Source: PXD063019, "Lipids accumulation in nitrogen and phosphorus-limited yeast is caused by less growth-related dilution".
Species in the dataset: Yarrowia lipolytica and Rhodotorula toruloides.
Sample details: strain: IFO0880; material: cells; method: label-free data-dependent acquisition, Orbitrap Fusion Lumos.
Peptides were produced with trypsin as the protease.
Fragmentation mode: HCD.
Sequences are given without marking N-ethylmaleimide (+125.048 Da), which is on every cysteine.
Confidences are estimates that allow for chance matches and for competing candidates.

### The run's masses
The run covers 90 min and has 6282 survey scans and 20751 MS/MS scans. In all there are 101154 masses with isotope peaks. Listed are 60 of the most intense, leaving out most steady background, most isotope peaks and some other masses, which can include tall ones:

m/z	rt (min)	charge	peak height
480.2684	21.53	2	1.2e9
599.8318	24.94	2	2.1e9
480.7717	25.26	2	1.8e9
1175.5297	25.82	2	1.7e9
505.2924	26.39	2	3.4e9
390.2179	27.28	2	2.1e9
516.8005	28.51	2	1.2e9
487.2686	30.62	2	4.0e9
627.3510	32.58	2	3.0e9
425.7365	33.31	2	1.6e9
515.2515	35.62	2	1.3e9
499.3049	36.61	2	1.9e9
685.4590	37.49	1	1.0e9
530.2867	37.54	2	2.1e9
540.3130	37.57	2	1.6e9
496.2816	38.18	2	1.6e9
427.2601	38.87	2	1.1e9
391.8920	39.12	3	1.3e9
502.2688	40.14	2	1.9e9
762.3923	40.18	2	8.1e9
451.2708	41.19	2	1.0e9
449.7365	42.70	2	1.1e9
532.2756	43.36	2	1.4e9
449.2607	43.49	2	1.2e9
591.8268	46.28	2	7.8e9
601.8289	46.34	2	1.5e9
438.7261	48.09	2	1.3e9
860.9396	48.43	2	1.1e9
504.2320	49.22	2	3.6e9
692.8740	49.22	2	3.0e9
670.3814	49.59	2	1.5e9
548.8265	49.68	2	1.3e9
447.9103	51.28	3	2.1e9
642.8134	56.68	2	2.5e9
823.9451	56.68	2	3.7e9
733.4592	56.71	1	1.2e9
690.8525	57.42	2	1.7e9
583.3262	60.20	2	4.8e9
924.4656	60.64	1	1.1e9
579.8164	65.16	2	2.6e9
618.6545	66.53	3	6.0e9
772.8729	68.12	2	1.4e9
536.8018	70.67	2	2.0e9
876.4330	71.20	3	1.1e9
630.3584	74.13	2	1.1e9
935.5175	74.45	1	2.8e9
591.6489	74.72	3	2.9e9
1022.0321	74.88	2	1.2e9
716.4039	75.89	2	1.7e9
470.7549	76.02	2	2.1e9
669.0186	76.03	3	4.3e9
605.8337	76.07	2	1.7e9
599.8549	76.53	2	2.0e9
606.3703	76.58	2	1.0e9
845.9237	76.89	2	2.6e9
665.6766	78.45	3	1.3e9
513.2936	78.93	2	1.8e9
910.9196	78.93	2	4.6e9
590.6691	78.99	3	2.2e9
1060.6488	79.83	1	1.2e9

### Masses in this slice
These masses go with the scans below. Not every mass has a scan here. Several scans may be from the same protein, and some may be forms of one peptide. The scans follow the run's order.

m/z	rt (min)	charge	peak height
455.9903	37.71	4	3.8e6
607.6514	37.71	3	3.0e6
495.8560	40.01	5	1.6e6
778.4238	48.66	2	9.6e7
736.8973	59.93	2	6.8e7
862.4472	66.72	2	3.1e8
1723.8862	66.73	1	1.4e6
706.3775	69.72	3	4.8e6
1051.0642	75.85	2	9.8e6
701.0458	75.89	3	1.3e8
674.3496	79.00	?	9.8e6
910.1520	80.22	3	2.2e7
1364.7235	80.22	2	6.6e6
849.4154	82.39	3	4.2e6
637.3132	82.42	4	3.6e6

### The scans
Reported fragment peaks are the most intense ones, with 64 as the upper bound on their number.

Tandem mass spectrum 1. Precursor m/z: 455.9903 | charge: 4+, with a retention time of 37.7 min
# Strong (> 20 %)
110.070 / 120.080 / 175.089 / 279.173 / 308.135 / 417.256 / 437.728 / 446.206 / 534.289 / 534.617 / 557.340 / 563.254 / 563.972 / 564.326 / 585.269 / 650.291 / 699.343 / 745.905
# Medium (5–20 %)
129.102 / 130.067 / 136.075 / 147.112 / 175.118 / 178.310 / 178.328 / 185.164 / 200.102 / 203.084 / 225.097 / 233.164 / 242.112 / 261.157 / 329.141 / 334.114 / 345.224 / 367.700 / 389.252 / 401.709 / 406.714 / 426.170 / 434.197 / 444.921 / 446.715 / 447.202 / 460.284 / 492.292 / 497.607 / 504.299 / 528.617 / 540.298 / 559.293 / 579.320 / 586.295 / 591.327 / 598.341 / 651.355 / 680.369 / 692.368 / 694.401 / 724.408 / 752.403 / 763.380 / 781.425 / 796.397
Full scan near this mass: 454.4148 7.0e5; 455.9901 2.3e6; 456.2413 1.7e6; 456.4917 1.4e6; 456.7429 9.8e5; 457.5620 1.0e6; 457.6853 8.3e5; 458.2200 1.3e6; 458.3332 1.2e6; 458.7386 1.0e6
Hits:
  MAQASHSTLLSHPALTR, near certain
From: BY PROTMAP: gi|472584903|gb|EMS22478.1| tRNA binding protein [Rhodosporidium toruloides NP11] gi|647400962|emb|CDR46849.1| RHTO0S13e02520g1_1 [Rhodosporidium toruloides] (FGENESH: predicted gene_16.162, A0A0K3CS06)
Fragment matches: 175.12 y1, 389.25 y3, 460.28 y4, 557.34 y5, 279.17 y5(2+), 694.40 y6, 781.43 y7, 504.30 y9(2+), 598.34 y11(2+), 444.92 y12(3+), 745.91 y14(2+), 497.61 y14(3+), 540.30 y15(3+), 563.97 y16(3+), 203.08 b2, 175.09 a2, 110.07 imm H

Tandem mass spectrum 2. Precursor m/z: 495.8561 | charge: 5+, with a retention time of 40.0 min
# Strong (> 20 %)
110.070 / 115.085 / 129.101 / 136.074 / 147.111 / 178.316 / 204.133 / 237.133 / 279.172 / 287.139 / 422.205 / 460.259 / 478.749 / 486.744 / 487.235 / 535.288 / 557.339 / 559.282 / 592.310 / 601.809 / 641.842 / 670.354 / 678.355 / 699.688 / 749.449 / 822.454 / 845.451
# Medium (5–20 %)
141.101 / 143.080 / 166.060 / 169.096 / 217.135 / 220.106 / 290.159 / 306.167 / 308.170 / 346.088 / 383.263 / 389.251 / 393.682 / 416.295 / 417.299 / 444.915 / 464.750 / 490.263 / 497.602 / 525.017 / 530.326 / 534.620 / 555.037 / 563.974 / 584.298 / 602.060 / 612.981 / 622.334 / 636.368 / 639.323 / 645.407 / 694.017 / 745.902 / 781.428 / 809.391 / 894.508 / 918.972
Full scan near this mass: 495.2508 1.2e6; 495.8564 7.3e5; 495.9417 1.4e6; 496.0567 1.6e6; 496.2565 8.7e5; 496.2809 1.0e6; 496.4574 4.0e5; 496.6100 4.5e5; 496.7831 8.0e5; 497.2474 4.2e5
Compared with scan 1, the neutral mass is about 654.31 Da heavier. The peaks in common include that scan's y3, y5, y5(2+), y7, y12(3+), y14(2+), y14(3+) and y16(3+).
Hits:
  AAVHPYM(ox)AQASHSTLLSHPALTR, very likely
From: BY PROTMAP: gi|472584903|gb|EMS22478.1| tRNA binding protein [Rhodosporidium toruloides NP11] gi|647400962|emb|CDR46849.1| RHTO0S13e02520g1_1 [Rhodosporidium toruloides] (FGENESH: predicted gene_16.162, A0A0K3CS06)
Fragment matches: 389.25 y3, 557.34 y5, 279.17 y5(2+), 781.43 y7, 894.51 y8, 444.92 y12(3+), 745.90 y14(2+), 497.60 y14(3+), 845.45 y16(2+), 563.97 y16(3+), 918.97 y17(2+), 612.98 y17(3+), 699.69 y19(3+), 143.08 b2, 639.32 b6, 393.68 b7(2+), 115.09 a2, 308.17 internal-AVH, 110.07 imm H, 136.07 imm Y

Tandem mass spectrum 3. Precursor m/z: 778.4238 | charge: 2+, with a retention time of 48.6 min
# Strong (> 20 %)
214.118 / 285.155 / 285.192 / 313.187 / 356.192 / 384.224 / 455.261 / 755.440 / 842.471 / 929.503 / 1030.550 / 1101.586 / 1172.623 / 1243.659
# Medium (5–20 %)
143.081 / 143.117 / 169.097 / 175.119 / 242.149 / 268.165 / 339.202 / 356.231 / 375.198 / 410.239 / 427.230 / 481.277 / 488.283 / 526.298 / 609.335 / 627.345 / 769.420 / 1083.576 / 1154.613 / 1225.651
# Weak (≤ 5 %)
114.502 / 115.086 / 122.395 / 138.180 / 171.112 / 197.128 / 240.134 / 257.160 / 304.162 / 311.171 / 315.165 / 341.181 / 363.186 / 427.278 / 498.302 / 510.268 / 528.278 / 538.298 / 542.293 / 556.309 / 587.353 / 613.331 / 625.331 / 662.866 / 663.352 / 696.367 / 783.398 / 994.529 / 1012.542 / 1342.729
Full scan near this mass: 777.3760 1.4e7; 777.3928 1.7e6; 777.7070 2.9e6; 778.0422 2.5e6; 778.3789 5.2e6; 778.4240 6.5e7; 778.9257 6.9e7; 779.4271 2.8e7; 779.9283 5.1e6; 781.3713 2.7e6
Hits:
  AAAVAAATSSPAVLAER, near certain
From: FGENESH: predicted gene_9.344 protein (FGENESH: predicted gene_9.344, A0A0K3CKB7)
Fragment matches: 175.12 y1, 304.16 y2, 375.20 y3, 488.28 y4, 587.35 y5, 755.44 y7, 842.47 y8, 929.50 y9, 1030.55 y10, 1101.59 y11, 1172.62 y12, 1243.66 y13, 1342.73 y14, 143.08 b2, 214.12 b3, 313.19 b4, 384.22 b5, 455.26 b6, 526.30 b7, 627.35 b8, 1012.54 y10-H2O, 1083.58 y11-H2O, 542.29 y11-H2O(2+), 1154.61 y12-H2O, 1225.65 y13-H2O, 613.33 y13-H2O(2+), 662.87 y14-H2O(2+), 663.35 y14-NH3(2+), 609.34 b8-H2O, 696.37 b9-H2O, 783.40 b10-H2O, 115.09 a2, 285.19 a4, 356.23 a5, 498.30 a7, 769.42 parent-H2O(2+), 143.12 internal-AV-CO, 169.10 internal-PA, 171.11 internal-AV, 242.15 internal-AAV, 268.17 internal-PAV, 315.17 internal-AAAT

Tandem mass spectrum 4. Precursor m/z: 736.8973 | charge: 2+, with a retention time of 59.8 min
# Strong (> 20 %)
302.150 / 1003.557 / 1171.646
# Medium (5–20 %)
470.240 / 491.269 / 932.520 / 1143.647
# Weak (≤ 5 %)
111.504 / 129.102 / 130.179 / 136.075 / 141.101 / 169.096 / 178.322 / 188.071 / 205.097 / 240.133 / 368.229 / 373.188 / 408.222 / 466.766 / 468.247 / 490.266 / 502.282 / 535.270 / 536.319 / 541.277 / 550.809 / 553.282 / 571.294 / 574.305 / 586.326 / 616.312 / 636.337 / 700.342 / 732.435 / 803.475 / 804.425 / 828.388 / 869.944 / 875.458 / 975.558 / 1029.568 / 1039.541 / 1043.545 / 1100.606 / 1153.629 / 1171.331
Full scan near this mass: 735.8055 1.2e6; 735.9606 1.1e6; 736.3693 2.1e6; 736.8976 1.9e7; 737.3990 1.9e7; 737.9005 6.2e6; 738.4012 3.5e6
Hits:
  KPAAPAPVAEAPAPW, near certain
From: BY PROTMAP: gi|472584903|gb|EMS22478.1| tRNA binding protein [Rhodosporidium toruloides NP11] gi|647400962|emb|CDR46849.1| RHTO0S13e02520g1_1 [Rhodosporidium toruloides] (FGENESH: predicted gene_16.162, A0A0K3CS06)
Fragment matches: 205.10 y1, 302.15 y2, 373.19 y3, 470.24 y4, 541.28 y5, 368.23 b4, 536.32 b6, 732.44 b8, 803.48 b9, 932.52 b10, 466.77 b10(2+), 1003.56 b11, 502.28 b11(2+), 1100.61 b12, 550.81 b12(2+), 1171.65 b13, 586.33 b13(2+), 1153.63 b13-H2O, 975.56 a11, 1143.65 a13, 141.10 internal-PA-CO, 169.10 internal-PA, 240.13 internal-PAA, 408.22 internal-PAAPA, 468.25 internal-PVAEA

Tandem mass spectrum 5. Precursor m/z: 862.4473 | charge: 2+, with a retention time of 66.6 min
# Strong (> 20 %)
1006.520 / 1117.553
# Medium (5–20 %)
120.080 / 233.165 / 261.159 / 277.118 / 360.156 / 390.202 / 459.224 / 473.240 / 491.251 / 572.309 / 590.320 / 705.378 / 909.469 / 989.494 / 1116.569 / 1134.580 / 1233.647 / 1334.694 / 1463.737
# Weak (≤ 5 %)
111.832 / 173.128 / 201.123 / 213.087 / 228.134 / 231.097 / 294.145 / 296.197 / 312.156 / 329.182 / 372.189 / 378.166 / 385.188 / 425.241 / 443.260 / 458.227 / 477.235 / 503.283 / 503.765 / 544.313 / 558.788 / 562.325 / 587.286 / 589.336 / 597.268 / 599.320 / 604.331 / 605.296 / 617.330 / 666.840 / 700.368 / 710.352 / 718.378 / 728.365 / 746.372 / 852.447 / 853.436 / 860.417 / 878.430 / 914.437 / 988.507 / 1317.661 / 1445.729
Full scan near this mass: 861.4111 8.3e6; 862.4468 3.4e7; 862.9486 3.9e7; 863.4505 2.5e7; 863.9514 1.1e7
Hits:
  IFETVQPGFTTLENK, near certain
From: BY PROTMAP: gi|472584903|gb|EMS22478.1| tRNA binding protein [Rhodosporidium toruloides NP11] gi|647400962|emb|CDR46849.1| RHTO0S13e02520g1_1 [Rhodosporidium toruloides] (FGENESH: predicted gene_16.162, A0A0K3CS06)
Fragment matches: 503.28 y4, 604.33 y5, 705.38 y6, 852.45 y7, 909.47 y8, 1006.52 y9, 503.77 y9(2+), 1134.58 y10, 1233.65 y11, 617.33 y11(2+), 261.16 b2, 390.20 b3, 491.25 b4, 590.32 b5, 718.38 b6, 1334.69 b12, 1463.74 b13, 988.51 y9-H2O, 989.49 y9-NH3, 1116.57 y10-H2O, 1117.55 y10-NH3, 558.79 y10-H2O(2+), 372.19 b3-H2O, 473.24 b4-H2O, 572.31 b5-H2O, 700.37 b6-H2O, 1445.73 b13-H2O, 233.17 a2, 562.33 a5, 853.44 parent-H2O(2+), 173.13 internal-TV-CO, 201.12 internal-TV, 213.09 internal-ET-H2O, 228.13 internal-VQ, 231.10 internal-ET, 277.12 internal-FE, 329.18 internal-TVQ, 360.16 internal-FET-H2O, 378.17 internal-FET, 458.23 internal-ETVQ, 477.24 internal-FETV, 120.08 imm F

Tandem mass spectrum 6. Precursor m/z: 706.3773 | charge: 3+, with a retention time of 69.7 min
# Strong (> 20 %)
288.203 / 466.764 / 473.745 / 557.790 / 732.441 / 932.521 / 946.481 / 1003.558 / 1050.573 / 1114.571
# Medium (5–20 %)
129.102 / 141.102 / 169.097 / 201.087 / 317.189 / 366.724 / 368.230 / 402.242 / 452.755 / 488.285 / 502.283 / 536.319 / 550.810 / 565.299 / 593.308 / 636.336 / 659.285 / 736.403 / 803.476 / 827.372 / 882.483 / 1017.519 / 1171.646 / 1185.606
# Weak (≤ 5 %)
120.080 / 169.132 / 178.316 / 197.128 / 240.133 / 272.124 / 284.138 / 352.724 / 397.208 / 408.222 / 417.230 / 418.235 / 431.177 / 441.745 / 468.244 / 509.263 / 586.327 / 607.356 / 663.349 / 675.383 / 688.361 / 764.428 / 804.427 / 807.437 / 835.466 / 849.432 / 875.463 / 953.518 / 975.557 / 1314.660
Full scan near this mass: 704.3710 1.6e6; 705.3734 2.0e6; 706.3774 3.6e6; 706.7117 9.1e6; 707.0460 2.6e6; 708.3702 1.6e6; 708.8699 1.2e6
Compared with scan 4, this peptide measures about 644.33 Da heavier. Shared peaks include that scan's b9, b10, b10(2+), b11, b11(2+), b12(2+), b13 and b13(2+). Moved by the same mass: scan 4's y1 to 849.43 (y6 here), y2 to 946.48 (y7 here), y3 to 1017.52 (y8 here), y4 to 1114.57 (y9 here), y5 to 1185.61 (y10 here).
Hits:
  KPAAPAPVAEAPAPWM(ox)IDLR, near certain
From: BY PROTMAP: gi|472584903|gb|EMS22478.1| tRNA binding protein [Rhodosporidium toruloides NP11] gi|647400962|emb|CDR46849.1| RHTO0S13e02520g1_1 [Rhodosporidium toruloides] (FGENESH: predicted gene_16.162, A0A0K3CS06)
Fragment matches: 288.20 y2, 663.35 y5, 849.43 y6, 946.48 y7, 473.75 y7(2+), 1017.52 y8, 509.26 y8(2+), 1114.57 y9, 557.79 y9(2+), 1185.61 y10, 593.31 y10(2+), 1314.66 y11, 368.23 b4, 536.32 b6, 317.19 b7(2+), 732.44 b8, 366.72 b8(2+), 803.48 b9, 402.24 b9(2+), 932.52 b10, 466.76 b10(2+), 1003.56 b11, 502.28 b11(2+), 550.81 b12(2+), 1171.65 b13, 586.33 b13(2+), 882.48 y7-CH4SO, 441.75 y7-CH4SO(2+), 953.52 y8-CH4SO, 1050.57 y9-CH4SO, 975.56 a11, 141.10 internal-PA-CO, 169.10 internal-PA, 169.13 internal-PV-CO, 197.13 internal-PV, 201.09 internal-AE, 240.13 internal-PAA, 272.12 internal-AEA, 284.14 internal-PW, 397.21 internal-PVAE, 408.22 internal-PAAPA, 431.18 internal-PWM(ox), 468.24 internal-PVAEA, 565.30 internal-PAPVAE, 659.29 internal-PWM(ox)ID

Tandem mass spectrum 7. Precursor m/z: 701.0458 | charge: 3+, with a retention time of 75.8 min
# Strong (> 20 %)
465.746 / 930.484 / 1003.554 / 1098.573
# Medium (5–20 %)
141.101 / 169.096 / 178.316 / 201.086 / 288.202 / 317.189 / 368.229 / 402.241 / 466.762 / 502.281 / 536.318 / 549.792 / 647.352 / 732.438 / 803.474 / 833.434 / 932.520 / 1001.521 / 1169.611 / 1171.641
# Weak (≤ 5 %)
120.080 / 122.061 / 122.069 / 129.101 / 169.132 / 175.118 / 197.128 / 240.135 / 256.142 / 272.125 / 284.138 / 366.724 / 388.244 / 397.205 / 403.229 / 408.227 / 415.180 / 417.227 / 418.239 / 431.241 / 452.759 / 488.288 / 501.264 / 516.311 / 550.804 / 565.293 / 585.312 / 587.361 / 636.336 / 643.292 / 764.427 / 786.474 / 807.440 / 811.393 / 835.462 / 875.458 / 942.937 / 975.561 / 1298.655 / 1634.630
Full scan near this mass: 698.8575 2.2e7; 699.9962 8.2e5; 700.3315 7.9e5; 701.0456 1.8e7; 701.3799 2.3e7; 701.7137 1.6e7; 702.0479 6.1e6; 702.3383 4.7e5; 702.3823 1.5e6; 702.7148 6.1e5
Compared with scan 6, the neutral mass is about 15.99 Da lighter. The peaks in common include scan 6's b9(2+), b10, b10(2+), b11, b11(2+), b12(2+), b13 and y2. Shifted by that mass, divided by the ion's charge: scan 6's y5 to 647.35, y6 to 833.43, y7 to 930.48, y7(2+) to 465.75, y8 to 1001.52.
Hits:
  KPAAPAPVAEAPAPWMIDLR, near certain
From: BY PROTMAP: gi|472584903|gb|EMS22478.1| tRNA binding protein [Rhodosporidium toruloides NP11] gi|647400962|emb|CDR46849.1| RHTO0S13e02520g1_1 [Rhodosporidium toruloides] (FGENESH: predicted gene_16.162, A0A0K3CS06)
Fragment matches: 175.12 y1, 288.20 y2, 403.23 y3, 516.31 y4, 647.35 y5, 833.43 y6, 930.48 y7, 465.75 y7(2+), 1001.52 y8, 501.26 y8(2+), 1098.57 y9, 549.79 y9(2+), 1169.61 y10, 585.31 y10(2+), 1298.66 y11, 368.23 b4, 536.32 b6, 317.19 b7(2+), 732.44 b8, 366.72 b8(2+), 803.47 b9, 402.24 b9(2+), 932.52 b10, 466.76 b10(2+), 1003.55 b11, 502.28 b11(2+), 550.80 b12(2+), 1171.64 b13, 975.56 a11, 141.10 internal-PA-CO, 169.10 internal-PA, 169.13 internal-PV-CO, 197.13 internal-PV, 201.09 internal-AE, 240.14 internal-PAA, 256.14 internal-PW-CO, 272.13 internal-AEA, 284.14 internal-PW, 397.21 internal-PVAE, 415.18 internal-PWM, 565.29 internal-PAPVAE, 643.29 internal-PWMID

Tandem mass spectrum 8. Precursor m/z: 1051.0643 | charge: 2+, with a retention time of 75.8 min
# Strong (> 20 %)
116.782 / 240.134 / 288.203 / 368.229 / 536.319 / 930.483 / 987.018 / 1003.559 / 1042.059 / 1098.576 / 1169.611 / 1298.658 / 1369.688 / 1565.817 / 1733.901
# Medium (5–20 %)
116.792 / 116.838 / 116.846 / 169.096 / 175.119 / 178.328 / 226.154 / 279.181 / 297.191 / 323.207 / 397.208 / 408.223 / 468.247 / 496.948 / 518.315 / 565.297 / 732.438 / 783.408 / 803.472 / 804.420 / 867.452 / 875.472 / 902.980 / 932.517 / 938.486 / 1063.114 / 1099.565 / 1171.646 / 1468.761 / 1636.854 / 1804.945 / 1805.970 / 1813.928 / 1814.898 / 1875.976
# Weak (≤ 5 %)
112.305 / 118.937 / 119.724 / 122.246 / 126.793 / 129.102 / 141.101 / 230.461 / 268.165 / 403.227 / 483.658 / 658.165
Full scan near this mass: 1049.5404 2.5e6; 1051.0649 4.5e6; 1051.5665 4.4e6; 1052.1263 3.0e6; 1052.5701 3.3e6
Same neutral mass as scan 7, in a different charge state and at about the same time. Recurring here: that scan's b13, y1, y2, y3, y7, y9, y10 and y11.
Hits:
  KPAAPAPVAEAPAPWMIDLR, near certain
From: BY PROTMAP: gi|472584903|gb|EMS22478.1| tRNA binding protein [Rhodosporidium toruloides NP11] gi|647400962|emb|CDR46849.1| RHTO0S13e02520g1_1 [Rhodosporidium toruloides] (FGENESH: predicted gene_16.162, A0A0K3CS06)
Fragment matches: 175.12 y1, 288.20 y2, 403.23 y3, 930.48 y7, 1098.58 y9, 1169.61 y10, 1298.66 y11, 1369.69 y12, 1468.76 y13, 1565.82 y14, 783.41 y14(2+), 1636.85 y15, 1733.90 y16, 867.45 y16(2+), 1804.95 y17, 902.98 y17(2+), 1875.98 y18, 938.49 y18(2+), 987.02 y19(2+), 226.15 b2, 297.19 b3, 368.23 b4, 536.32 b6, 732.44 b8, 803.47 b9, 932.52 b10, 1003.56 b11, 1171.65 b13, 1813.93 b18, 279.18 b3-H2O, 1042.06 parent-H2O(2+), 141.10 internal-PA-CO, 169.10 internal-PA, 240.13 internal-PAA, 268.17 internal-APV, 397.21 internal-PVAE, 408.22 internal-PAAPA, 468.25 internal-PVAEA, 565.30 internal-PAPVAE

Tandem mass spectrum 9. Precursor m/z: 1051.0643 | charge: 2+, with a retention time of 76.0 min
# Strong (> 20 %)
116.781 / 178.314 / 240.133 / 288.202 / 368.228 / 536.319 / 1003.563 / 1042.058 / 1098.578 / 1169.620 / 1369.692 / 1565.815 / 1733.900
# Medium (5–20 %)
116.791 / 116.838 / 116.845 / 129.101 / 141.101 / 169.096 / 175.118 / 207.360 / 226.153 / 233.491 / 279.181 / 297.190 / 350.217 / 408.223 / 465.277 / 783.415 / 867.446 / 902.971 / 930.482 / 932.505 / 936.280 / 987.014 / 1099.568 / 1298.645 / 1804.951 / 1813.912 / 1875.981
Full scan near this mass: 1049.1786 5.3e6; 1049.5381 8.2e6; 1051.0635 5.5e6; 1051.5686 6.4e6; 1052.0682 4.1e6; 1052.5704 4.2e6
The same precursor as scan 8 and at about the same time. The peaks in common include scan 8's y14, y14(2+), y16, y16(2+), y17, y17(2+), y18 and y19(2+).
Hits:
  KPAAPAPVAEAPAPWMIDLR, near certain
From: BY PROTMAP: gi|472584903|gb|EMS22478.1| tRNA binding protein [Rhodosporidium toruloides NP11] gi|647400962|emb|CDR46849.1| RHTO0S13e02520g1_1 [Rhodosporidium toruloides] (FGENESH: predicted gene_16.162, A0A0K3CS06)
Fragment matches: 175.12 y1, 288.20 y2, 930.48 y7, 1098.58 y9, 1169.62 y10, 1298.65 y11, 1369.69 y12, 1565.82 y14, 783.42 y14(2+), 1733.90 y16, 867.45 y16(2+), 1804.95 y17, 902.97 y17(2+), 1875.98 y18, 987.01 y19(2+), 226.15 b2, 297.19 b3, 368.23 b4, 465.28 b5, 536.32 b6, 932.51 b10, 1003.56 b11, 1813.91 b18, 279.18 b3-H2O, 350.22 b4-H2O, 1042.06 parent-H2O(2+), 141.10 internal-PA-CO, 169.10 internal-PA, 240.13 internal-PAA, 408.22 internal-PAAPA

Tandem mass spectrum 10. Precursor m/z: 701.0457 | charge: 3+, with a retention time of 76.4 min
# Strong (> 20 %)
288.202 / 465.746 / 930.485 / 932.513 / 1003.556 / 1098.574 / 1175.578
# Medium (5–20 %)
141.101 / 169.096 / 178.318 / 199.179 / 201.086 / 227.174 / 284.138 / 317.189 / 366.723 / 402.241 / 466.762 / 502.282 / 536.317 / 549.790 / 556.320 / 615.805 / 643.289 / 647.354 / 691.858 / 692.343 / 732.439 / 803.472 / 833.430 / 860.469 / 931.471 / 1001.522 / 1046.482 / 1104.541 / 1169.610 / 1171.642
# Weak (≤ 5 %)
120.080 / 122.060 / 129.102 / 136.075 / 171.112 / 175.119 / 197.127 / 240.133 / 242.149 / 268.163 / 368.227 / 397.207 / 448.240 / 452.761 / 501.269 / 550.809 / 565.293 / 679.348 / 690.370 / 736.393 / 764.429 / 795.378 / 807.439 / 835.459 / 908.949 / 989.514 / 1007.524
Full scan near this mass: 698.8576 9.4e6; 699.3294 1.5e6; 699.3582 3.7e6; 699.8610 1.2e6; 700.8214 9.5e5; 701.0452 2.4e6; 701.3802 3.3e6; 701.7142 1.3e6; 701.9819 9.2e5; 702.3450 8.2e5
The same precursor as scan 7. The peaks in common include scan 7's y6, y7, y7(2+), y8, y8(2+), y9, y9(2+) and y10.
Hits:
  KPAAPAPVAEAPAPWMIDLR, near certain
From: BY PROTMAP: gi|472584903|gb|EMS22478.1| tRNA binding protein [Rhodosporidium toruloides NP11] gi|647400962|emb|CDR46849.1| RHTO0S13e02520g1_1 [Rhodosporidium toruloides] (FGENESH: predicted gene_16.162, A0A0K3CS06)
Fragment matches: 175.12 y1, 288.20 y2, 647.35 y5, 833.43 y6, 930.49 y7, 465.75 y7(2+), 1001.52 y8, 501.27 y8(2+), 1098.57 y9, 549.79 y9(2+), 1169.61 y10, 368.23 b4, 536.32 b6, 317.19 b7(2+), 732.44 b8, 366.72 b8(2+), 803.47 b9, 402.24 b9(2+), 932.51 b10, 466.76 b10(2+), 1003.56 b11, 502.28 b11(2+), 550.81 b12(2+), 1171.64 b13, 141.10 internal-PA-CO, 169.10 internal-PA, 171.11 internal-VA, 197.13 internal-PV, 201.09 internal-AE, 240.13 internal-PAA, 268.16 internal-APV, 284.14 internal-PW, 397.21 internal-PVAE, 565.29 internal-PAPVAE, 643.29 internal-PWMID

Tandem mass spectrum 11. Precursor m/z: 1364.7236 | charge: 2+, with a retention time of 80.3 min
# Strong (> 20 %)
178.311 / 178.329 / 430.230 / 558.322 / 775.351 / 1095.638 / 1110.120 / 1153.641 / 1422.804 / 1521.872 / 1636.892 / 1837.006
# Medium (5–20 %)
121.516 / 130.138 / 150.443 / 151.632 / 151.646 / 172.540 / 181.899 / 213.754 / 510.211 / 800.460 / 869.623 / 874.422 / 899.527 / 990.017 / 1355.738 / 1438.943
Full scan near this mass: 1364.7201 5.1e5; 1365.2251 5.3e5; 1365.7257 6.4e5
Hits:
  SSTFSPSVVSIDVNNVPVVEIKPDAK, very likely
From: BY PROTMAP: gi|472584903|gb|EMS22478.1| tRNA binding protein [Rhodosporidium toruloides NP11] gi|647400962|emb|CDR46849.1| RHTO0S13e02520g1_1 [Rhodosporidium toruloides] (FGENESH: predicted gene_16.162, A0A0K3CS06)
Fragment matches: 430.23 y4, 558.32 y5, 800.46 y7, 899.53 y8, 1095.64 y10, 1422.80 y13, 1521.87 y14, 1636.89 y15, 1837.01 y17, 1110.12 y21(2+), 1153.64 y22(2+), 510.21 b5, 775.35 b8-H2O, 874.42 b9-H2O, 1355.74 parent-H2O(2+)

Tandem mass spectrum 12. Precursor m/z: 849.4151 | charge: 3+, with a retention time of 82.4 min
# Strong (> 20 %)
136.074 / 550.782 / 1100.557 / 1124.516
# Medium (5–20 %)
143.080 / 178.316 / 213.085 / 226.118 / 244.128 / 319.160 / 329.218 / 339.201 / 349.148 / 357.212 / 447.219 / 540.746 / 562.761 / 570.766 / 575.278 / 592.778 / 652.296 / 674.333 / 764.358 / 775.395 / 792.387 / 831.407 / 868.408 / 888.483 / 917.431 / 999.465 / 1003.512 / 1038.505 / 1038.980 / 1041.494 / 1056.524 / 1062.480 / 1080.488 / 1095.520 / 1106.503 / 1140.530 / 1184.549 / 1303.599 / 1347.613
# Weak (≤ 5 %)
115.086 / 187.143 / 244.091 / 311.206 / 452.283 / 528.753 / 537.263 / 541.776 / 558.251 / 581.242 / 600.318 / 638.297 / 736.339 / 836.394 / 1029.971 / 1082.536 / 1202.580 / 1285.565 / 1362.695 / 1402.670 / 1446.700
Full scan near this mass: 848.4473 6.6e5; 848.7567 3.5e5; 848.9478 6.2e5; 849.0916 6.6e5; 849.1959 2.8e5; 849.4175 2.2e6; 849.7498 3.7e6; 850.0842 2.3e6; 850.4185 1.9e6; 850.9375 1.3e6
Hits:
  AATLINEVYGQYVPDLTVQQGDK with an aluminium ion in place of three protons (+23.958 Da); the site is not settled, very likely
From: BY PROTMAP: gi|472584903|gb|EMS22478.1| tRNA binding protein [Rhodosporidium toruloides NP11] gi|647400962|emb|CDR46849.1| RHTO0S13e02520g1_1 [Rhodosporidium toruloides] (FGENESH: predicted gene_16.162, A0A0K3CS06)
Fragment matches: 319.16 y3, 447.22 y4, 575.28 y5, 775.40 y7, 888.48 y8, 1003.51 y9, 1100.56 y10, 550.78 y10(2+), 600.32 y11(2+), 1362.70 y12, 1038.98 y18(2+), 1095.52 y19(2+), 1202.58 y21(2+), 143.08 b2, 244.13 b3, 357.21 b4, 999.47 b9, 1184.55 b11, 1347.61 b12, 1446.70 b13, 558.25 y5-NH3, 1082.54 y10-H2O, 541.78 y10-H2O(2+), 1029.97 y18-H2O(2+), 226.12 b3-H2O, 339.20 b4-H2O, 452.28 b5-H2O, 115.09 a2, 329.22 a4, 213.09 internal-PD, 349.15 internal-YGQ, 136.07 imm Y

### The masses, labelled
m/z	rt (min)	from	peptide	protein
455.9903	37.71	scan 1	MAQASHSTLLSHPALTR	BY PROTMAP: gi|472584903|gb|EMS22478.1| tRNA binding protein [Rhodosporidium toruloides NP11] gi|647400962|emb|CDR46849.1| RHTO0S13e02520g1_1 [Rhodosporidium toruloides] (A0A0K3CS06)
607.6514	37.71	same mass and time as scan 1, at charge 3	MAQASHSTLLSHPALTR	BY PROTMAP: gi|472584903|gb|EMS22478.1| tRNA binding protein [Rhodosporidium toruloides NP11] gi|647400962|emb|CDR46849.1| RHTO0S13e02520g1_1 [Rhodosporidium toruloides] (A0A0K3CS06)
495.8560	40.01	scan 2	AAVHPYM(ox)AQASHSTLLSHPALTR	BY PROTMAP: gi|472584903|gb|EMS22478.1| tRNA binding protein [Rhodosporidium toruloides NP11] gi|647400962|emb|CDR46849.1| RHTO0S13e02520g1_1 [Rhodosporidium toruloides] (A0A0K3CS06)
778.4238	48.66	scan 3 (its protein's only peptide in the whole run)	AAAVAAATSSPAVLAER	FGENESH: predicted gene_9.344 protein (A0A0K3CKB7) (rests on one peptide)
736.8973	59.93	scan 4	KPAAPAPVAEAPAPW	BY PROTMAP: gi|472584903|gb|EMS22478.1| tRNA binding protein [Rhodosporidium toruloides NP11] gi|647400962|emb|CDR46849.1| RHTO0S13e02520g1_1 [Rhodosporidium toruloides] (A0A0K3CS06)
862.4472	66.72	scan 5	IFETVQPGFTTLENK	BY PROTMAP: gi|472584903|gb|EMS22478.1| tRNA binding protein [Rhodosporidium toruloides NP11] gi|647400962|emb|CDR46849.1| RHTO0S13e02520g1_1 [Rhodosporidium toruloides] (A0A0K3CS06)
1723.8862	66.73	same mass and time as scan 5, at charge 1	IFETVQPGFTTLENK	BY PROTMAP: gi|472584903|gb|EMS22478.1| tRNA binding protein [Rhodosporidium toruloides NP11] gi|647400962|emb|CDR46849.1| RHTO0S13e02520g1_1 [Rhodosporidium toruloides] (A0A0K3CS06)
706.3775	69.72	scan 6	KPAAPAPVAEAPAPWM(ox)IDLR	BY PROTMAP: gi|472584903|gb|EMS22478.1| tRNA binding protein [Rhodosporidium toruloides NP11] gi|647400962|emb|CDR46849.1| RHTO0S13e02520g1_1 [Rhodosporidium toruloides] (A0A0K3CS06)
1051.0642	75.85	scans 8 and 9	KPAAPAPVAEAPAPWMIDLR	BY PROTMAP: gi|472584903|gb|EMS22478.1| tRNA binding protein [Rhodosporidium toruloides NP11] gi|647400962|emb|CDR46849.1| RHTO0S13e02520g1_1 [Rhodosporidium toruloides] (A0A0K3CS06)
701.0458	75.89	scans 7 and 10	KPAAPAPVAEAPAPWMIDLR	BY PROTMAP: gi|472584903|gb|EMS22478.1| tRNA binding protein [Rhodosporidium toruloides NP11] gi|647400962|emb|CDR46849.1| RHTO0S13e02520g1_1 [Rhodosporidium toruloides] (A0A0K3CS06)
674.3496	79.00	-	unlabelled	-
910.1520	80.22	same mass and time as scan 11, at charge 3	SSTFSPSVVSIDVNNVPVVEIKPDAK	BY PROTMAP: gi|472584903|gb|EMS22478.1| tRNA binding protein [Rhodosporidium toruloides NP11] gi|647400962|emb|CDR46849.1| RHTO0S13e02520g1_1 [Rhodosporidium toruloides] (A0A0K3CS06)
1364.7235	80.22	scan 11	SSTFSPSVVSIDVNNVPVVEIKPDAK	BY PROTMAP: gi|472584903|gb|EMS22478.1| tRNA binding protein [Rhodosporidium toruloides NP11] gi|647400962|emb|CDR46849.1| RHTO0S13e02520g1_1 [Rhodosporidium toruloides] (A0A0K3CS06)
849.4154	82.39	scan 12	AATLINEVYGQYVPDLTVQQGDK, carrying an aluminium ion in place of three protons (+23.958 Da) at an undetermined site	BY PROTMAP: gi|472584903|gb|EMS22478.1| tRNA binding protein [Rhodosporidium toruloides NP11] gi|647400962|emb|CDR46849.1| RHTO0S13e02520g1_1 [Rhodosporidium toruloides] (A0A0K3CS06)
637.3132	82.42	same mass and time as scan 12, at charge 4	AATLINEVYGQYVPDLTVQQGDK and an aluminium ion in place of three protons (+23.958 Da), position not fixed by the fragments	BY PROTMAP: gi|472584903|gb|EMS22478.1| tRNA binding protein [Rhodosporidium toruloides NP11] gi|647400962|emb|CDR46849.1| RHTO0S13e02520g1_1 [Rhodosporidium toruloides] (A0A0K3CS06)

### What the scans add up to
- Scans 1, 2, 4, 5, 6, 7, 8, 9, 10, 11 and 12: 7 peptides of BY PROTMAP: gi|472584903|gb|EMS22478.1| tRNA binding protein [Rhodosporidium toruloides NP11] gi|647400962|emb|CDR46849.1| RHTO0S13e02520g1_1 [Rhodosporidium toruloides] (FGENESH: predicted gene_16.162, A0A0K3CS06). These scans cover residues 16-38, 124-146, 164-189, 249-268 and 385-399 of its 432 residues.